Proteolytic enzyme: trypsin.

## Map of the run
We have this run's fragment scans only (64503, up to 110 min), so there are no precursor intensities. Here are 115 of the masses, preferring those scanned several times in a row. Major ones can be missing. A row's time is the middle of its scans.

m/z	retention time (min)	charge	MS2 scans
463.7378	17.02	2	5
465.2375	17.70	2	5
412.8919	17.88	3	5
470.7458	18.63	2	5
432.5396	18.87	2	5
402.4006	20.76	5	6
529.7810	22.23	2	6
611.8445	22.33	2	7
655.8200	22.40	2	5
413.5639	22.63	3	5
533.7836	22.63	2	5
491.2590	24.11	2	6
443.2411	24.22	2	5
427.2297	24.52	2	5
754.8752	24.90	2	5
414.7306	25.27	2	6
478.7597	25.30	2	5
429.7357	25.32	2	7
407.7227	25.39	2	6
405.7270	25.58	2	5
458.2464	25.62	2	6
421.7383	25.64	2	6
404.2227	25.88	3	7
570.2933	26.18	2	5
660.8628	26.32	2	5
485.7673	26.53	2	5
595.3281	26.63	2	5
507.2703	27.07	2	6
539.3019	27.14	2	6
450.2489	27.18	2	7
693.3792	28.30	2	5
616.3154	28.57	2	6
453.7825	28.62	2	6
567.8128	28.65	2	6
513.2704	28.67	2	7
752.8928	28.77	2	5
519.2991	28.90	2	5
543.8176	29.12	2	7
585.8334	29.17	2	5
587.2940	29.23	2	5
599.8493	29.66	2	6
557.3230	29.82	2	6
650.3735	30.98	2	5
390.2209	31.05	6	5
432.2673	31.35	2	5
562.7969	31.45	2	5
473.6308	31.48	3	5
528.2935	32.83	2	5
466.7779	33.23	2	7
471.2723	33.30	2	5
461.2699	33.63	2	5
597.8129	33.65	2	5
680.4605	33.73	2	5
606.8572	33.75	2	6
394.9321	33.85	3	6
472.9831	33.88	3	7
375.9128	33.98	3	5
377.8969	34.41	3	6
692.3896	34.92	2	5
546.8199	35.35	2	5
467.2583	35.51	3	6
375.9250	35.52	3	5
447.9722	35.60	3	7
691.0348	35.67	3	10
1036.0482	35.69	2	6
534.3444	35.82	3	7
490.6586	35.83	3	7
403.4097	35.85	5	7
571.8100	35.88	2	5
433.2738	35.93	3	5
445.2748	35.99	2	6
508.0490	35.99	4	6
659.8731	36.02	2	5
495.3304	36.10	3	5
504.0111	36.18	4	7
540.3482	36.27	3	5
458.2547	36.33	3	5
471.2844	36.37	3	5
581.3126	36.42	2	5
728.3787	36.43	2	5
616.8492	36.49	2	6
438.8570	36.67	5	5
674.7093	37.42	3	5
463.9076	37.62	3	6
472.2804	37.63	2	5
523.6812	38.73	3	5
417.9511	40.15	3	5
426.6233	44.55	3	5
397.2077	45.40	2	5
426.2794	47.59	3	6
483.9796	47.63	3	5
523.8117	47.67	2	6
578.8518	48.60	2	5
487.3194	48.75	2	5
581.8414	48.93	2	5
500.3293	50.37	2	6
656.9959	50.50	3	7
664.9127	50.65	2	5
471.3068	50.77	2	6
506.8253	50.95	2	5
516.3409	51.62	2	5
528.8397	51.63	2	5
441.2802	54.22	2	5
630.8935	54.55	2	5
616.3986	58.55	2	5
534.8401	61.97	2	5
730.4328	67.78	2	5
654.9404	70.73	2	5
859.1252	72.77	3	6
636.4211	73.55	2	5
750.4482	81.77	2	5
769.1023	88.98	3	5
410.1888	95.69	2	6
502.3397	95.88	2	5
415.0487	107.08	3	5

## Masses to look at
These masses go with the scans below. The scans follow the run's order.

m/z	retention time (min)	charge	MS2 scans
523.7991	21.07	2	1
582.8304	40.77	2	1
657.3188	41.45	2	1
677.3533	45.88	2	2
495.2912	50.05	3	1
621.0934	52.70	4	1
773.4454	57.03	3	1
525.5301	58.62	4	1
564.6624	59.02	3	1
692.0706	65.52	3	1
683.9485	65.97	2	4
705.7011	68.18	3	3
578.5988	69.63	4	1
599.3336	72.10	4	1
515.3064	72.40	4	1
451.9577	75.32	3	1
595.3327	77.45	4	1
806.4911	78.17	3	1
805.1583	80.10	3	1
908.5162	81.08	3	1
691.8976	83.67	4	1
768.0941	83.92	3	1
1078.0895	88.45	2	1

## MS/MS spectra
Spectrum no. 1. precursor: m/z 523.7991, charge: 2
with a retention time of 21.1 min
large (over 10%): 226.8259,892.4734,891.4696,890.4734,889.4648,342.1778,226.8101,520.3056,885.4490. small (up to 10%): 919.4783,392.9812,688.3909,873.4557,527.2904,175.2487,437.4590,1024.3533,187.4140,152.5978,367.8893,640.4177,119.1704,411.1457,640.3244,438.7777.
Annotated peaks:
m/z 342.1778: y3-NH3
m/z 520.3056: b2
m/z 688.3909: b4
m/z 527.2904: y5
Ranked matches: {"(tmtpro)-SQPAPSR": "90%"}

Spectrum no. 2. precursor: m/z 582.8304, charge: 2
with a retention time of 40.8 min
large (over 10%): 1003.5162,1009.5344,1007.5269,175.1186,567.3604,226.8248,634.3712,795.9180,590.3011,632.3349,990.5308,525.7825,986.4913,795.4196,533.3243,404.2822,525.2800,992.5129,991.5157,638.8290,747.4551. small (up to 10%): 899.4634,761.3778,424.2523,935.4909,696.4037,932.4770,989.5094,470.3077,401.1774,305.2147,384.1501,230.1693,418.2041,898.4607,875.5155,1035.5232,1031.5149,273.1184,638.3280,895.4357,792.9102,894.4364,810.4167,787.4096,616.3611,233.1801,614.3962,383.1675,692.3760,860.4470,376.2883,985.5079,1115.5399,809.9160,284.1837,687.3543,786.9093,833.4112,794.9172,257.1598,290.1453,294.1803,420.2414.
Annotated peaks:
m/z 175.1186: y1
m/z 634.3712: b3
m/z 632.3349: y5
m/z 533.3243: b2
m/z 404.2822: b1
m/z 747.4551: b4
m/z 761.3778: y6
m/z 401.1774: y3-NH3
m/z 305.2147: intact tag
m/z 418.2041: y3
m/z 875.5155: b5
m/z 273.1184: y2-NH3
m/z 616.3611: b3-H2O
m/z 376.2883: a1
m/z 290.1453: y2
Ranked matches: {"(tmtpro)-VETIQDR": "99%"}
Likely also present: (tmtpro)-RAVTDSDEPPVVR/3 at m/z 582.32, with y4 470.3077, y5 567.3604, y6 696.4037, y8 898.4607

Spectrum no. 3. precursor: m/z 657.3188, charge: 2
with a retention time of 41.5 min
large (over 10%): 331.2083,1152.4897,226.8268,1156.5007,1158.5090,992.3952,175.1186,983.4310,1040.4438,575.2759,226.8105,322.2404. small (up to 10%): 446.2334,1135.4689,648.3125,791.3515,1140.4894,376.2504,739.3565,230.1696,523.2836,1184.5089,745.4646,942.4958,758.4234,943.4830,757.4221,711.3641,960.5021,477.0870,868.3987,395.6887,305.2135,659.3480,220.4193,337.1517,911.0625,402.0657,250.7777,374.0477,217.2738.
Annotated peaks:
m/z 331.2083: y3
m/z 175.1186: y1
m/z 983.4310: b5
m/z 1040.4438: b6
m/z 575.2759: y5
m/z 446.2334: y4
m/z 648.3125: p-H2O^2+
m/z 791.3515: y7
m/z 739.3565: b3
m/z 523.2836: b1
m/z 711.3641: a3
m/z 868.3987: b4
m/z 305.2135: intact tag
Ranked matches: {"(tmtpro)-W(diox)SEEDGVR": "90%"}

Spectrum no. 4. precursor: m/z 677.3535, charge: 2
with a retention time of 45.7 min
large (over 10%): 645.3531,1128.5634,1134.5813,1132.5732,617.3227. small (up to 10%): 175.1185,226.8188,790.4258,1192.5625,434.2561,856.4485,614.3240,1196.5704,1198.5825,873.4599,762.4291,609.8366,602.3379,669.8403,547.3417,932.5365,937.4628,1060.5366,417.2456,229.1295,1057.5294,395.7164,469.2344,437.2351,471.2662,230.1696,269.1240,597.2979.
Annotated peaks:
m/z 645.3531: p-CH4SO^2+
m/z 175.1185: y1
m/z 790.4258: b4
m/z 434.2561: b1
m/z 856.4485: y7-CH4SO
m/z 614.3240: y5-CH4SO
m/z 873.4599: b5-CH4SO
m/z 762.4291: a4
m/z 547.3417: b2
m/z 937.4628: b5
m/z 417.2456: y3
Ranked matches: {"(tmtpro)-ELENM(ox)IER": "90%"}

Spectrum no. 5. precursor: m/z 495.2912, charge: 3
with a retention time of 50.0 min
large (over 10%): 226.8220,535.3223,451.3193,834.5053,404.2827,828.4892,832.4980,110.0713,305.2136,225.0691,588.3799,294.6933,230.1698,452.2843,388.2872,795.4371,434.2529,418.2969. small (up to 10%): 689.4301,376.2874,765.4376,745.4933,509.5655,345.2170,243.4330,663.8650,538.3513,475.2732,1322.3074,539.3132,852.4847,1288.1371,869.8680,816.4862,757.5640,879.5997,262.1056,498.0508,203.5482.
Annotated peaks:
m/z 535.3223: b2
m/z 451.3193: y1
m/z 404.2827: b1
m/z 110.0713: imm H
m/z 305.2136: intact tag
m/z 588.3799: y2
m/z 294.6933: y2^2+
m/z 795.4371: b4
m/z 689.4301: y3
m/z 376.2874: a1
m/z 345.2170: y3^2+
m/z 475.2732: y5^2+
m/z 852.4847: y4
Ranked matches: {"(tmtpro)-VMPYTHK(tmtpro)": "99%"}

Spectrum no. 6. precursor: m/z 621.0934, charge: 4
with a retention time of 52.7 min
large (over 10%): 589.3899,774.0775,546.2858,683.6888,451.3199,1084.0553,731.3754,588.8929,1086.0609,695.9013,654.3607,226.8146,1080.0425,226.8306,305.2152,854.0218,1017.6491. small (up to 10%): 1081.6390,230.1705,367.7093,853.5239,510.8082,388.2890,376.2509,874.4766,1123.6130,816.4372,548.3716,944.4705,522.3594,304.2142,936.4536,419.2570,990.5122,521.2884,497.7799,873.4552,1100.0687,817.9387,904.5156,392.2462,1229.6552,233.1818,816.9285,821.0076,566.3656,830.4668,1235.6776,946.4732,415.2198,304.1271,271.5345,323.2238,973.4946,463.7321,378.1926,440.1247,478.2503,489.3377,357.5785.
Annotated peaks:
m/z 546.2858: b7^2+
m/z 451.3199: y1
m/z 731.3754: b10^2+
m/z 695.9013: y9^2+
m/z 654.3607: y14^3+
m/z 305.2152: intact tag
m/z 367.7093: b4^2+
m/z 510.8082: y6^2+
m/z 874.4766: y12^2+
m/z 816.4372: b12^2+
m/z 304.2142: y2^2+
m/z 521.2884: b2
m/z 873.4552: b13^2+
m/z 817.9387: y11^2+
m/z 904.5156: y5-NH3
m/z 392.2462: b1
m/z 830.4668: b5-NH3
Ranked matches: {"(tmtpro)-SEGRIEDLQEVANERK(tmtpro)": "99%"}

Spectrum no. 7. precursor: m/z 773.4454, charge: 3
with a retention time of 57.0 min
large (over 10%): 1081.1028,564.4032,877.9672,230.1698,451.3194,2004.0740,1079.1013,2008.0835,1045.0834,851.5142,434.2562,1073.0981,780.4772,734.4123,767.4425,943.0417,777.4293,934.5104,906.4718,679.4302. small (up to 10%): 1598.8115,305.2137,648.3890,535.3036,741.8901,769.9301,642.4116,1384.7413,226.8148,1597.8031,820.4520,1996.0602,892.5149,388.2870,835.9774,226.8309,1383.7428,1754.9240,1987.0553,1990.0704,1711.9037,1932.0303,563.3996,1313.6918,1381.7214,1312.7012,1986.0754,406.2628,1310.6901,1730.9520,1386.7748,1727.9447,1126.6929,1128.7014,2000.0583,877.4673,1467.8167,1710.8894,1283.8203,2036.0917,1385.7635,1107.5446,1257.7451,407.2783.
Annotated peaks:
m/z 564.4032: y2
m/z 877.9672: b10^2+
m/z 451.3194: y1
m/z 851.5142: y5
m/z 434.2562: b1
m/z 780.4772: y4
m/z 734.4123: b7^2+
m/z 767.4425: p-H2O^3+
m/z 943.0417: y11^2+
m/z 777.4293: b4
m/z 934.5104: b11^2+
m/z 906.4718: b5
m/z 679.4302: y3
m/z 305.2137: intact tag
m/z 648.3890: b3
m/z 535.3036: b2
m/z 769.9301: b8^2+
m/z 642.4116: y6^2+
m/z 820.4520: b9^2+
m/z 892.5149: y10^2+
m/z 835.9774: y9^2+
m/z 1754.9240: b10
m/z 406.2628: a1
m/z 1467.8167: b7
m/z 1283.8203: y6
Ranked matches: {"(tmtpro)-ETLEEEK(tmtpro)ATDIK(tmtpro)": "99%"}

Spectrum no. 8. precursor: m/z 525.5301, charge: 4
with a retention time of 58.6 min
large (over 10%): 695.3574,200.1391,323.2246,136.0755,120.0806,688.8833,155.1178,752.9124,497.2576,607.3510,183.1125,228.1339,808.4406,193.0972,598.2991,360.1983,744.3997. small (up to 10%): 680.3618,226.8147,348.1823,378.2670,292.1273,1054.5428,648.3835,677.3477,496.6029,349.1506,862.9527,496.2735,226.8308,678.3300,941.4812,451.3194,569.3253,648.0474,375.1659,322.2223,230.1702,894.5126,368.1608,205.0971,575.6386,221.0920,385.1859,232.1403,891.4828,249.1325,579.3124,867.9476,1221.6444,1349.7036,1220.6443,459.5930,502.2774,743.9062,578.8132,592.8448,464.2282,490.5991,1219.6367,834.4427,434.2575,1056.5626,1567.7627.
Annotated peaks:
m/z 695.3574: y6
m/z 136.0755: imm Y
m/z 120.0806: imm F
m/z 497.2576: y4
m/z 808.4406: y7
m/z 598.2991: y5
m/z 360.1983: y3
m/z 348.1823: y6^2+
m/z 1054.5428: y9-H2O
m/z 677.3477: y6-H2O
m/z 349.1506: GYQ internal
m/z 678.3300: y6-NH3
m/z 368.1608: FGY internal
m/z 232.1403: y2
m/z 891.4828: y8-H2O
m/z 249.1325: y4^2+
m/z 464.2282: PTHQ internal
m/z 1567.7627: y13
Ranked matches: {"(tmtpro)-NIFGYQYTIPTHQGR": "99%"}

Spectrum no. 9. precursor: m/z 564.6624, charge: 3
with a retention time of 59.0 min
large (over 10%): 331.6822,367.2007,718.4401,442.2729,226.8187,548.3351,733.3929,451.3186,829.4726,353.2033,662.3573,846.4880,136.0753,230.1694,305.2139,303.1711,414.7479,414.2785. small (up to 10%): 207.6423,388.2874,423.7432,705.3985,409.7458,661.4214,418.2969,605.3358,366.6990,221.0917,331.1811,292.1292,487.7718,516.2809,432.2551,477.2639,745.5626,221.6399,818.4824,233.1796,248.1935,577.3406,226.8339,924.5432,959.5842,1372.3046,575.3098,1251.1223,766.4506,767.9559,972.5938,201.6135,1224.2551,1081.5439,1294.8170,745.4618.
Annotated peaks:
m/z 331.6822: b3^2+
m/z 367.2007: b4^2+
m/z 718.4401: y4
m/z 442.2729: b1
m/z 548.3351: y2
m/z 733.3929: b4
m/z 451.3186: y1
m/z 829.4726: y5-NH3
m/z 662.3573: b3
m/z 846.4880: p^2+
m/z 136.0753: imm Y
m/z 305.2139: intact tag
m/z 303.1711: b2^2+
m/z 414.2785: a1
m/z 423.7432: b5^2+
m/z 705.3985: a4
m/z 661.4214: y3
m/z 605.3358: b2
m/z 221.0917: YG internal
m/z 292.1292: YGA internal
m/z 487.7718: b6^2+
m/z 516.2809: b7^2+
m/z 221.6399: b1^2+
m/z 577.3406: a2
m/z 959.5842: y6
Ranked matches: {"(tmtpro)-HYGALQGLN(-nh3)K(tmtpro)": "75%"}

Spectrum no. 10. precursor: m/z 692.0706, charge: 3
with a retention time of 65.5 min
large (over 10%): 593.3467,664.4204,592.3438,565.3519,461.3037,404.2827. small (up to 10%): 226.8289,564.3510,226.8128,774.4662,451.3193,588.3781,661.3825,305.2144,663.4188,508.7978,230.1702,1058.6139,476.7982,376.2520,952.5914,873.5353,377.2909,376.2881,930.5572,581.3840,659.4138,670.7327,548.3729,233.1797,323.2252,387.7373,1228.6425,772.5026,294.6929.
Annotated peaks:
m/z 774.4662: b5
m/z 451.3193: y1
m/z 588.3781: y2
m/z 661.3825: b4
m/z 305.2144: intact tag
m/z 508.7978: y6^2+
m/z 1058.6139: b8
m/z 476.7982: y6-CH4SO^2+
m/z 376.2520: b1
m/z 952.5914: y6-CH4SO
m/z 873.5353: b6
m/z 930.5572: b7
m/z 659.4138: y3
m/z 670.7327: p-CH4SO^3+
m/z 772.5026: y4
m/z 294.6929: y2^2+
Ranked matches: {"(tmtpro)-AIGDIVGQPM(ox)LAHK(tmtpro)": "85%"}

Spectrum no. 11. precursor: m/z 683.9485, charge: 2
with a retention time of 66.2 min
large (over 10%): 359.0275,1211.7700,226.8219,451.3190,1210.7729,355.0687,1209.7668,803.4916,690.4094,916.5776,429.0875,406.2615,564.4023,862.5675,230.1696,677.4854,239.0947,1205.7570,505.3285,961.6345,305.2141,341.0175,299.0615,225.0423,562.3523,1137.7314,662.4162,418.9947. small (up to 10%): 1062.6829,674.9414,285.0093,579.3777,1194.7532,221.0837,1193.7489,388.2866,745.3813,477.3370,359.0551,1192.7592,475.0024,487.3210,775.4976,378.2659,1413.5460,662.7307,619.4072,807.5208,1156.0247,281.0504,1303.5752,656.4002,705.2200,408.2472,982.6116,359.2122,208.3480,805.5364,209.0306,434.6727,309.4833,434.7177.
Annotated peaks:
m/z 451.3190: y1
m/z 803.4916: b5
m/z 690.4094: b4
m/z 916.5776: b6
m/z 406.2615: b1
m/z 564.4023: y2
m/z 862.5675: y5
m/z 677.4854: y3
m/z 505.3285: b2
m/z 961.6345: y6
m/z 305.2141: intact tag
m/z 562.3523: b3
m/z 662.4162: a4
m/z 674.9414: p-H2O^2+
m/z 477.3370: a2
m/z 487.3210: b2-H2O
m/z 775.4976: a5
m/z 378.2659: a1
Ranked matches: {"(tmtpro)-TVGQLLK(tmtpro)": "60%", "(tmtpro)-TVGQLIK(tmtpro)": "35%"}
The sequence fits with Ile and with Leu.

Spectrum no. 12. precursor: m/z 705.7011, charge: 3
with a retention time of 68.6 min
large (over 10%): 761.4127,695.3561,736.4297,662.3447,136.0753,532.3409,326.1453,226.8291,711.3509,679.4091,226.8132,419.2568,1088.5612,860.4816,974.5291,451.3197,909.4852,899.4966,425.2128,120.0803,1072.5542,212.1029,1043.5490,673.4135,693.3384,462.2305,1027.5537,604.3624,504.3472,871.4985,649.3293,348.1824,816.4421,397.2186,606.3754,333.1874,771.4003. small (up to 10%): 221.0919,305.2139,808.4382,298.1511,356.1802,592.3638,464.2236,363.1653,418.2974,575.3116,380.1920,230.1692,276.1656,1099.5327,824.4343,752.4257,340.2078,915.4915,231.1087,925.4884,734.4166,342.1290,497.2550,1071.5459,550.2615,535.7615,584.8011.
Against scan 8, this peptide measures about 15.99 Da heavier. The peaks in common include scan 8's y4. Moved by the same mass, divided by the ion's charge: that scan's y6 to 711.3509, y6^2+ to 356.1802, y7 to 824.4343.
Annotated peaks:
m/z 736.4297: b4
m/z 136.0753: imm Y
m/z 532.3409: b2
m/z 711.3509: y6
m/z 679.4091: b3
m/z 419.2568: b1
m/z 1088.5612: y9
m/z 899.4966: b5
m/z 120.0803: imm F
m/z 693.3384: y6-H2O
m/z 1027.5537: b6
m/z 504.3472: a2
m/z 871.4985: a5
m/z 305.2139: intact tag
m/z 356.1802: y6^2+
m/z 824.4343: y7
m/z 925.4884: y8
m/z 497.2550: y4
Ranked matches: {"(tmtpro)-NIFGYQYTIP(ox)THQGR": "60%"}

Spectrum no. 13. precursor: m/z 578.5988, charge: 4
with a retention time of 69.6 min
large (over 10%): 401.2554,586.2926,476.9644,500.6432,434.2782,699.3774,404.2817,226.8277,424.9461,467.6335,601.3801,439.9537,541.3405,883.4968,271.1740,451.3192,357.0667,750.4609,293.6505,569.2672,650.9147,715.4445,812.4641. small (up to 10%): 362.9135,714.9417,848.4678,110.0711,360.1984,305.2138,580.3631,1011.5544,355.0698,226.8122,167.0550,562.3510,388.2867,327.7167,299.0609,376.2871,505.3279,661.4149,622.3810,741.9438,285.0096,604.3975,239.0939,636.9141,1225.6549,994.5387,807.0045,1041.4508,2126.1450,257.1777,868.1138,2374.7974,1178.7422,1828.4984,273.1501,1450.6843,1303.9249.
Annotated peaks:
m/z 401.2554: b5^3+
m/z 586.2926: y5
m/z 476.9644: b7^3+
m/z 500.6432: b8^3+
m/z 434.2782: b6^3+
m/z 699.3774: y6
m/z 404.2817: b1
m/z 601.3801: b5^2+
m/z 541.3405: b2
m/z 883.4968: y8
m/z 271.1740: b2^2+
m/z 750.4609: b8^2+
m/z 293.6505: y5^2+
m/z 569.2672: y5-NH3
m/z 650.9147: b6^2+
m/z 715.4445: b7^2+ iso1
m/z 812.4641: y7
m/z 362.9135: b4^3+
m/z 714.9417: b7^2+
m/z 110.0711: imm H
m/z 360.1984: y3
m/z 305.2138: intact tag
m/z 1011.5544: y9
m/z 327.7167: b3^2+
m/z 376.2871: a1
m/z 661.4149: LK(tmtpro)D internal
m/z 741.9438: b8-NH3^2+
m/z 1225.6549: y11
m/z 994.5387: y9-NH3
m/z 807.0045: b9^2+
Ranked matches: {"(tmtpro)-VHLK(tmtpro)DVQALLPENAR": "99%"}

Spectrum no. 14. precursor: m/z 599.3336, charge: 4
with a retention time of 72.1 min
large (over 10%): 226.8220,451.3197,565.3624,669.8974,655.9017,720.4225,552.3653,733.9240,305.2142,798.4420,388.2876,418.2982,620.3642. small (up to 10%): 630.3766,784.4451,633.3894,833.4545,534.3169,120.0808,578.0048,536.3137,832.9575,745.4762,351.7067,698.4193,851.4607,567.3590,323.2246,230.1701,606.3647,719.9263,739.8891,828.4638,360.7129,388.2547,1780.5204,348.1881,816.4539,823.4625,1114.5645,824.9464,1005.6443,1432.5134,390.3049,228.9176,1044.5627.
Annotated peaks:
m/z 451.3197: y1
m/z 565.3624: y2
m/z 669.8974: b9^2+
m/z 733.9240: b10^2+
m/z 305.2142: intact tag
m/z 798.4420: b11^2+
m/z 418.2982: b1
m/z 620.3642: b8^2+
m/z 630.3766: b3
m/z 833.4545: b12-NH3^2+
m/z 536.3137: b6^2+
m/z 832.9575: b12-H2O^2+
m/z 348.1881: y3-NH3^2+
m/z 816.4539: b4
m/z 390.3049: a1
Ranked matches: {"(tmtpro)-LPDWVRPAVQESM(ox)NK(tmtpro)": "99%"}

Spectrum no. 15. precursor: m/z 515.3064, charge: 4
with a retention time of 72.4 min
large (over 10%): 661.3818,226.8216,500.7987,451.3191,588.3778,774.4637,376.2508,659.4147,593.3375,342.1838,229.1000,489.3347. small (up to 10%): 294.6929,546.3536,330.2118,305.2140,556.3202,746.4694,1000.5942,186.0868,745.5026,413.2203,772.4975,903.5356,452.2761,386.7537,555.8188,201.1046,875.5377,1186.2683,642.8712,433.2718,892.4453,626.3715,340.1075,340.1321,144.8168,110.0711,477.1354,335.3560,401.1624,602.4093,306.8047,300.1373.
Against scan 10, this peptide measures about 15.99 Da lighter. Shared peaks include scan 10's b1, b4, b5, y1, y2, y2^2+, y3 and y4. Shifted by that mass, divided by the ion's charge: scan 10's y6^2+ to 500.7987.
Annotated peaks:
m/z 661.3818: b4
m/z 500.7987: y6^2+
m/z 451.3191: y1
m/z 588.3778: y2
m/z 774.4637: b5
m/z 376.2508: b1
m/z 659.4147: y3
m/z 593.3375: y8^2+
m/z 342.1838: PML internal
m/z 229.1000: PM internal
m/z 489.3347: b2
m/z 294.6929: y2^2+
m/z 546.3536: b3
m/z 330.2118: y3^2+
m/z 305.2140: intact tag
m/z 556.3202: y7-NH3^2+
m/z 746.4694: a5
m/z 1000.5942: y6
m/z 186.0868: GQ internal
m/z 413.2203: PMLA internal
m/z 772.4975: y4
m/z 903.5356: y5
m/z 452.2761: y5^2+
m/z 386.7537: y4^2+
m/z 201.1046: PM-CO internal
m/z 642.8712: y9^2+
m/z 110.0711: imm H
Ranked matches: {"(tmtpro)-AIGDIVGQPMLAHK(tmtpro)": "99%"}

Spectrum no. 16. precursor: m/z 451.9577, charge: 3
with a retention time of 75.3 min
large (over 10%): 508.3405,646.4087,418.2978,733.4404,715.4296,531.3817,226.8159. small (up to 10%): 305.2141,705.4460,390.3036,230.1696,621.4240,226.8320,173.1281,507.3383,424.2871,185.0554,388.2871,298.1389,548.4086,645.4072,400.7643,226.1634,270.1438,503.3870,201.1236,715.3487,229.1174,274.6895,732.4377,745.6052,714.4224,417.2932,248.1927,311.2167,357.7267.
Annotated peaks:
m/z 508.3405: y2
m/z 646.4087: b3
m/z 418.2978: b1
m/z 733.4404: b4
m/z 715.4296: b4-H2O
m/z 531.3817: b2
m/z 305.2141: intact tag
m/z 705.4460: a4
m/z 390.3036: a1
m/z 621.4240: y3
m/z 173.1281: SL-CO internal
m/z 226.1634: y1^2+
m/z 503.3870: a2
m/z 201.1236: SL internal
m/z 229.1174: LD internal
m/z 311.2167: y3^2+
Ranked matches: {"(tmtpro)-LLDSLGK(tmtpro)": "95%"}

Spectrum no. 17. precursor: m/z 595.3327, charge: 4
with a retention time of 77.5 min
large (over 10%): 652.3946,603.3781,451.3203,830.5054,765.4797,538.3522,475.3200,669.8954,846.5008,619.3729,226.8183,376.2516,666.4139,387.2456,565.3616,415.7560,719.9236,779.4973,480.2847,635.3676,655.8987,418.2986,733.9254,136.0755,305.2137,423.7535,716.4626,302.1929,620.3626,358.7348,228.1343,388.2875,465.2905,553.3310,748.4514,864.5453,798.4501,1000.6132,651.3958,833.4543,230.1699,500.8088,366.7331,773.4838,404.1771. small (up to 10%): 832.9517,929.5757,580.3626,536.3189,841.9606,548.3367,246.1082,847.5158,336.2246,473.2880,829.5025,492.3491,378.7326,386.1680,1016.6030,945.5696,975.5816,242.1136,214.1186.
Compared with scan 14, this peptide measures about 16.00 Da lighter. The peaks in common include that scan's b1, b6^2+, b8^2+, b9^2+, b10^2+, b11^2+, y1 and y2.
Annotated peaks:
m/z 451.3203: y1
m/z 669.8954: b9^2+
m/z 565.3616: y2
m/z 418.2986: b1
m/z 733.9254: b10^2+
m/z 305.2137: intact tag
m/z 620.3626: b8^2+
m/z 798.4501: b11^2+
m/z 833.4543: b12-NH3^2+
m/z 832.9517: b12-H2O^2+
m/z 536.3189: b6^2+
m/z 841.9606: b12^2+
m/z 548.3367: y2-NH3
Ranked matches: {"(tmtpro)-LPDWVRPAVQESMNK(tmtpro)": "99%"}

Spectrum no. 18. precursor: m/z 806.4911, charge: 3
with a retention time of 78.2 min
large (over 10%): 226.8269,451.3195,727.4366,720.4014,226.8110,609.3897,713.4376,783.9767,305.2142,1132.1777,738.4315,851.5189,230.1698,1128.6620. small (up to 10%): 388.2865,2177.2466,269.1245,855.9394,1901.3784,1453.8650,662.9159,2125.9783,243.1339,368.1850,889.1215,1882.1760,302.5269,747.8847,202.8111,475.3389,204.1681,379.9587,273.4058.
Annotated peaks:
m/z 451.3195: y1
m/z 727.4366: b7^2+
m/z 609.3897: y3
m/z 783.9767: b8^2+
m/z 305.2142: intact tag
m/z 738.4315: y4
m/z 851.5189: y5
m/z 1453.8650: b7
m/z 662.9159: b6^2+
m/z 475.3389: b3^2+
Ranked matches: {"(tmtpro)-K(tmtpro)IVANW(kyn)EIIESAK(tmtpro)": "85%"}

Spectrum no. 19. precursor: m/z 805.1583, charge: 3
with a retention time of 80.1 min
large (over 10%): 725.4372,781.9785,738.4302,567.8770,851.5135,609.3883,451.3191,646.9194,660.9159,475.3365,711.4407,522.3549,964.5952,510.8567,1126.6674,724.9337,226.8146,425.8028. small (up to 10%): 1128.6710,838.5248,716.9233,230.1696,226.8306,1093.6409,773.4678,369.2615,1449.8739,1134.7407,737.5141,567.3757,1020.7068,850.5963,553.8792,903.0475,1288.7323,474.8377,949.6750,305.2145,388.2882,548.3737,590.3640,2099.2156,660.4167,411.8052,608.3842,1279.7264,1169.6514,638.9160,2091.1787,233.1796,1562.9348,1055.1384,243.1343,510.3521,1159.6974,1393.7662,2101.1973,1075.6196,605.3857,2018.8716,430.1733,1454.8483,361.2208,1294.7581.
Against scan 18, this peptide measures about 4.00 Da lighter. The peaks in common include that scan's b3^2+, y1, y3, y4 and y5. Moved by the same mass, divided by the ion's charge: that scan's b6^2+ to 660.9159, b7 to 1449.8739, b7^2+ to 725.4372, b8^2+ to 781.9785.
Annotated peaks:
m/z 725.4372: b7^2+
m/z 781.9785: b8^2+
m/z 738.4302: y4
m/z 567.8770: b5^2+
m/z 851.5135: y5
m/z 609.3883: y3
m/z 451.3191: y1
m/z 660.9159: b6^2+
m/z 475.3365: b3^2+
m/z 522.3549: y2
m/z 964.5952: y6
m/z 510.8567: b4^2+
m/z 425.8028: b2^2+
m/z 838.5248: b9^2+
m/z 716.9233: b7-NH3^2+
m/z 1093.6409: y7
m/z 773.4678: b8-NH3^2+
m/z 369.2615: b1^2+
m/z 1449.8739: b7
m/z 1134.7407: b5
m/z 737.5141: b1
m/z 1020.7068: b4
m/z 850.5963: b2
m/z 903.0475: b10^2+
m/z 949.6750: b3
m/z 305.2145: intact tag
m/z 1279.7264: y8
m/z 1562.9348: b8
m/z 243.1343: EI internal
m/z 1393.7662: y9
m/z 1075.6196: y7-H2O
m/z 430.1733: NWE internal
Ranked matches: {"(tmtpro)-K(tmtpro)IVANWEIIESAK(tmtpro)": "99%"}

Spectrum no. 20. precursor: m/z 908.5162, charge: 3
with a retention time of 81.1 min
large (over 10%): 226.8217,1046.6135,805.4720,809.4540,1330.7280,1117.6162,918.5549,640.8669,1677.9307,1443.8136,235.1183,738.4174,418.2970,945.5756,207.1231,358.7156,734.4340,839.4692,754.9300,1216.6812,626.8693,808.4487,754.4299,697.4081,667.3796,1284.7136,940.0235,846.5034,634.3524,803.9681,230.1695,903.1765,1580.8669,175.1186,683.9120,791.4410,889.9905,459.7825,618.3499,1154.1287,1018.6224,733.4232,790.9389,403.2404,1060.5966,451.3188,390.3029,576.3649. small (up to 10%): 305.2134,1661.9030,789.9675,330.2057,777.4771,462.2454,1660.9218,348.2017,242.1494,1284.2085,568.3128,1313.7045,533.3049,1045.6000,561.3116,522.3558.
Annotated peaks:
m/z 1046.6135: b8
m/z 805.4720: b6
m/z 1330.7280: y13
m/z 1117.6162: y11
m/z 918.5549: b7
m/z 640.8669: b10^2+
m/z 1677.9307: y16
m/z 1443.8136: y14
m/z 235.1183: PH internal
m/z 418.2970: b1
m/z 945.5756: y9
m/z 207.1231: PH-CO internal
m/z 734.4340: b5
m/z 839.4692: y16^2+
m/z 754.9300: b12^2+ iso1
m/z 1216.6812: y12
m/z 754.4299: b12^2+
m/z 697.4081: b11^2+
m/z 846.5034: y8
m/z 634.3524: y6
m/z 803.9681: b13^2+
m/z 1580.8669: y15
m/z 175.1186: y1
m/z 791.4410: y15^2+ iso1
m/z 889.9905: b15^2+
m/z 1018.6224: a8
m/z 733.4232: y7
m/z 790.9389: y15^2+
m/z 1060.5966: y10
m/z 390.3029: a1
m/z 576.3649: b3
m/z 305.2134: intact tag
m/z 777.4771: a6
m/z 462.2454: PHIN internal
m/z 348.2017: PHI internal
m/z 242.1494: IQ internal
m/z 1313.7045: y13-NH3
m/z 533.3049: y5
m/z 1045.6000: b18^2+
m/z 561.3116: PHINV internal
Ranked matches: {"(tmtpro)-IGTTGAIQPHINVGDVLVTTASVR": "99%"}

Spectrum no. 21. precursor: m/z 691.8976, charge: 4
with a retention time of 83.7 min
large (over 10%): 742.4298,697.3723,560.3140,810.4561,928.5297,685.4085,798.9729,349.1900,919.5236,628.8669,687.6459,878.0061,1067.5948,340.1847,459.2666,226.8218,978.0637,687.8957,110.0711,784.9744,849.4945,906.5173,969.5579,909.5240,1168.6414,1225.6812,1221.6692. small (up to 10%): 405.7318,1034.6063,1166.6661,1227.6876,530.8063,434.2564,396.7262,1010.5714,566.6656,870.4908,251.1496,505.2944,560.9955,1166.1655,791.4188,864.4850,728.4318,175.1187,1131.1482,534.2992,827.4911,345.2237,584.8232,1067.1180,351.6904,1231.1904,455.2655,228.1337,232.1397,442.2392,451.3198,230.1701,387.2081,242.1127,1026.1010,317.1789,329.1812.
Annotated peaks:
m/z 742.4298: b11^2+
m/z 697.3723: y6
m/z 560.3140: y5
m/z 810.4561: y7
m/z 928.5297: b15^2+
m/z 685.4085: b10^2+
m/z 798.9729: b12^2+
m/z 349.1900: y6^2+
m/z 919.5236: b15-H2O^2+
m/z 628.8669: b9^2+
m/z 687.6459: p-NH3^4+
m/z 878.0061: b14^2+
m/z 1067.5948: y10
m/z 340.1847: y6-H2O^2+
m/z 459.2666: y4
m/z 978.0637: b16^2+
m/z 687.8957: p-NH3^4+ iso1
m/z 110.0711: imm H
m/z 849.4945: b13^2+
m/z 969.5579: b16-NH3^2+
m/z 909.5240: y8
m/z 1168.6414: y11
m/z 405.7318: y7^2+
m/z 1034.6063: b17^2+
m/z 1166.6661: y22^2+ iso1
m/z 530.8063: b7^2+
m/z 434.2564: b1
m/z 396.7262: y7-H2O^2+
m/z 1010.5714: y9
m/z 251.1496: LH internal
m/z 505.2944: b2
m/z 1166.1655: y22^2+
m/z 791.4188: b5
m/z 175.1187: y1
m/z 534.2992: y10^2+
m/z 345.2237: y3
m/z 584.8232: y11^2+
m/z 455.2655: y8^2+
m/z 228.1337: IN internal
m/z 232.1397: y2
m/z 442.2392: y4-NH3
m/z 1026.1010: b17-NH3^2+
m/z 329.1812: NLT internal
Ranked matches: {"(tmtpro)-EAQSALRPVINLTGTVLHTNLGR": "99%"}

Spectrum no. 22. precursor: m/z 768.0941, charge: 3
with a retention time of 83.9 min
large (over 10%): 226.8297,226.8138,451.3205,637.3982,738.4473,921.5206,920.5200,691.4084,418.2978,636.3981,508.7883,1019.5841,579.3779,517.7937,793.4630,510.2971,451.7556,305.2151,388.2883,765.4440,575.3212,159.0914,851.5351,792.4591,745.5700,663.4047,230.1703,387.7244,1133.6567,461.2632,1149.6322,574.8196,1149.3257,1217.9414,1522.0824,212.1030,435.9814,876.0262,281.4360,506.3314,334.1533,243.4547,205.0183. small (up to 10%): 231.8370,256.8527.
Annotated peaks:
m/z 451.3205: y1
m/z 637.3982: y2
m/z 738.4473: y3
m/z 921.5206: b5 iso1
m/z 920.5200: b5
m/z 691.4084: b3
m/z 418.2978: b1
m/z 1019.5841: b6
m/z 793.4630: b4 iso1
m/z 305.2151: intact tag
m/z 159.0914: imm W
m/z 851.5351: y4
m/z 792.4591: b4
Ranked matches: {"(tmtpro)-ISWTQVESGSAITWK(tmtpro) at M+1": "99%"}

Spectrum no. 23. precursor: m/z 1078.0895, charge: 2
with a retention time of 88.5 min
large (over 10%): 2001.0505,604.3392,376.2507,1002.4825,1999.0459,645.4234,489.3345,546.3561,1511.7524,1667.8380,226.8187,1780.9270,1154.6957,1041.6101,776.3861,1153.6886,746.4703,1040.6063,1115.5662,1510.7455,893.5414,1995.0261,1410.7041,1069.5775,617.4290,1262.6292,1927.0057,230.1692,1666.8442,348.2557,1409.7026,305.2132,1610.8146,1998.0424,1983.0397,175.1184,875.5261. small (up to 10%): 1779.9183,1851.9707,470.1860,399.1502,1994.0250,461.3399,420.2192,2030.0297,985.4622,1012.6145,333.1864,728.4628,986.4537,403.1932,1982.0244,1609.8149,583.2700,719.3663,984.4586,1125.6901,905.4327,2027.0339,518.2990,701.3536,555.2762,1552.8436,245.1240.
Annotated peaks:
m/z 604.3392: y6
m/z 376.2507: b1
m/z 1002.4825: y10
m/z 645.4234: b4
m/z 489.3345: b2
m/z 546.3561: b3
m/z 1154.6957: b8 iso1
m/z 1041.6101: b7 iso1
m/z 776.3861: y8
m/z 1153.6886: b8
m/z 746.4703: b5
m/z 1040.6063: b7
m/z 1115.5662: y11
m/z 1510.7455: y14
m/z 893.5414: b6
m/z 1410.7041: y13 iso1
m/z 1069.5775: p-NH3^2+
m/z 617.4290: a4
m/z 1262.6292: y12
m/z 1666.8442: y16
m/z 348.2557: a1
m/z 1409.7026: y13
m/z 305.2132: intact tag
m/z 175.1184: y1
m/z 875.5261: b6-H2O
m/z 1779.9183: y17
m/z 470.1860: PEGDA internal
m/z 399.1502: PEGD internal
m/z 461.3399: a2
m/z 420.2192: y4
m/z 985.4622: y10-NH3
m/z 1012.6145: a7
m/z 333.1864: y3
m/z 728.4628: b5-H2O
m/z 403.1932: y4-NH3
m/z 1609.8149: y15
m/z 583.2700: PEGDAI internal
m/z 719.3663: y7
m/z 1125.6901: a8
m/z 905.4327: y9
m/z 701.3536: y7-H2O
m/z 245.1240: y2-NH3
Ranked matches: {"(tmtpro)-ALGVTFFLPEGDAISASR": "99%"}

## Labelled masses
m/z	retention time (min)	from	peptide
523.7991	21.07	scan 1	(tmtpro)-SQPAPSR
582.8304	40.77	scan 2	(tmtpro)-VETIQDR
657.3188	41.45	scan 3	(tmtpro)-W(diox)SEEDGVR
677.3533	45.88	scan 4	(tmtpro)-ELENM(ox)IER
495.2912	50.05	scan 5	(tmtpro)-VMPYTHK(tmtpro)
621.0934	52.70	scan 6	(tmtpro)-SEGRIEDLQEVANERK(tmtpro)
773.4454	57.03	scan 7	(tmtpro)-ETLEEEK(tmtpro)ATDIK(tmtpro)
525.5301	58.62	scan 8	(tmtpro)-NIFGYQYTIPTHQGR
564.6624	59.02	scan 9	(tmtpro)-HYGALQGLN(-nh3)K(tmtpro) (uncertain)
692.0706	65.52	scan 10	(tmtpro)-AIGDIVGQPM(ox)LAHK(tmtpro)
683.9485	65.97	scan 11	(tmtpro)-TVGQLLK(tmtpro) (I or L uncertain)
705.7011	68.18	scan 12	(tmtpro)-NIFGYQYTIP(ox)THQGR (uncertain)
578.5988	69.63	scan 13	(tmtpro)-VHLK(tmtpro)DVQALLPENAR
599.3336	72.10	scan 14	(tmtpro)-LPDWVRPAVQESM(ox)NK(tmtpro)
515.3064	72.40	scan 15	(tmtpro)-AIGDIVGQPMLAHK(tmtpro)
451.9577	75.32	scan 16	(tmtpro)-LLDSLGK(tmtpro)
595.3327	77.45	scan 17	(tmtpro)-LPDWVRPAVQESMNK(tmtpro)
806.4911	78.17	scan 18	(tmtpro)-K(tmtpro)IVANW(kyn)EIIESAK(tmtpro)
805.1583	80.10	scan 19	(tmtpro)-K(tmtpro)IVANWEIIESAK(tmtpro)
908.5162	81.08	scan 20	(tmtpro)-IGTTGAIQPHINVGDVLVTTASVR
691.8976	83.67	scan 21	(tmtpro)-EAQSALRPVINLTGTVLHTNLGR
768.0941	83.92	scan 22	(tmtpro)-ISWTQVESGSAITWK(tmtpro) at M+1
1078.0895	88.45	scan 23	(tmtpro)-ALGVTFFLPEGDAISASR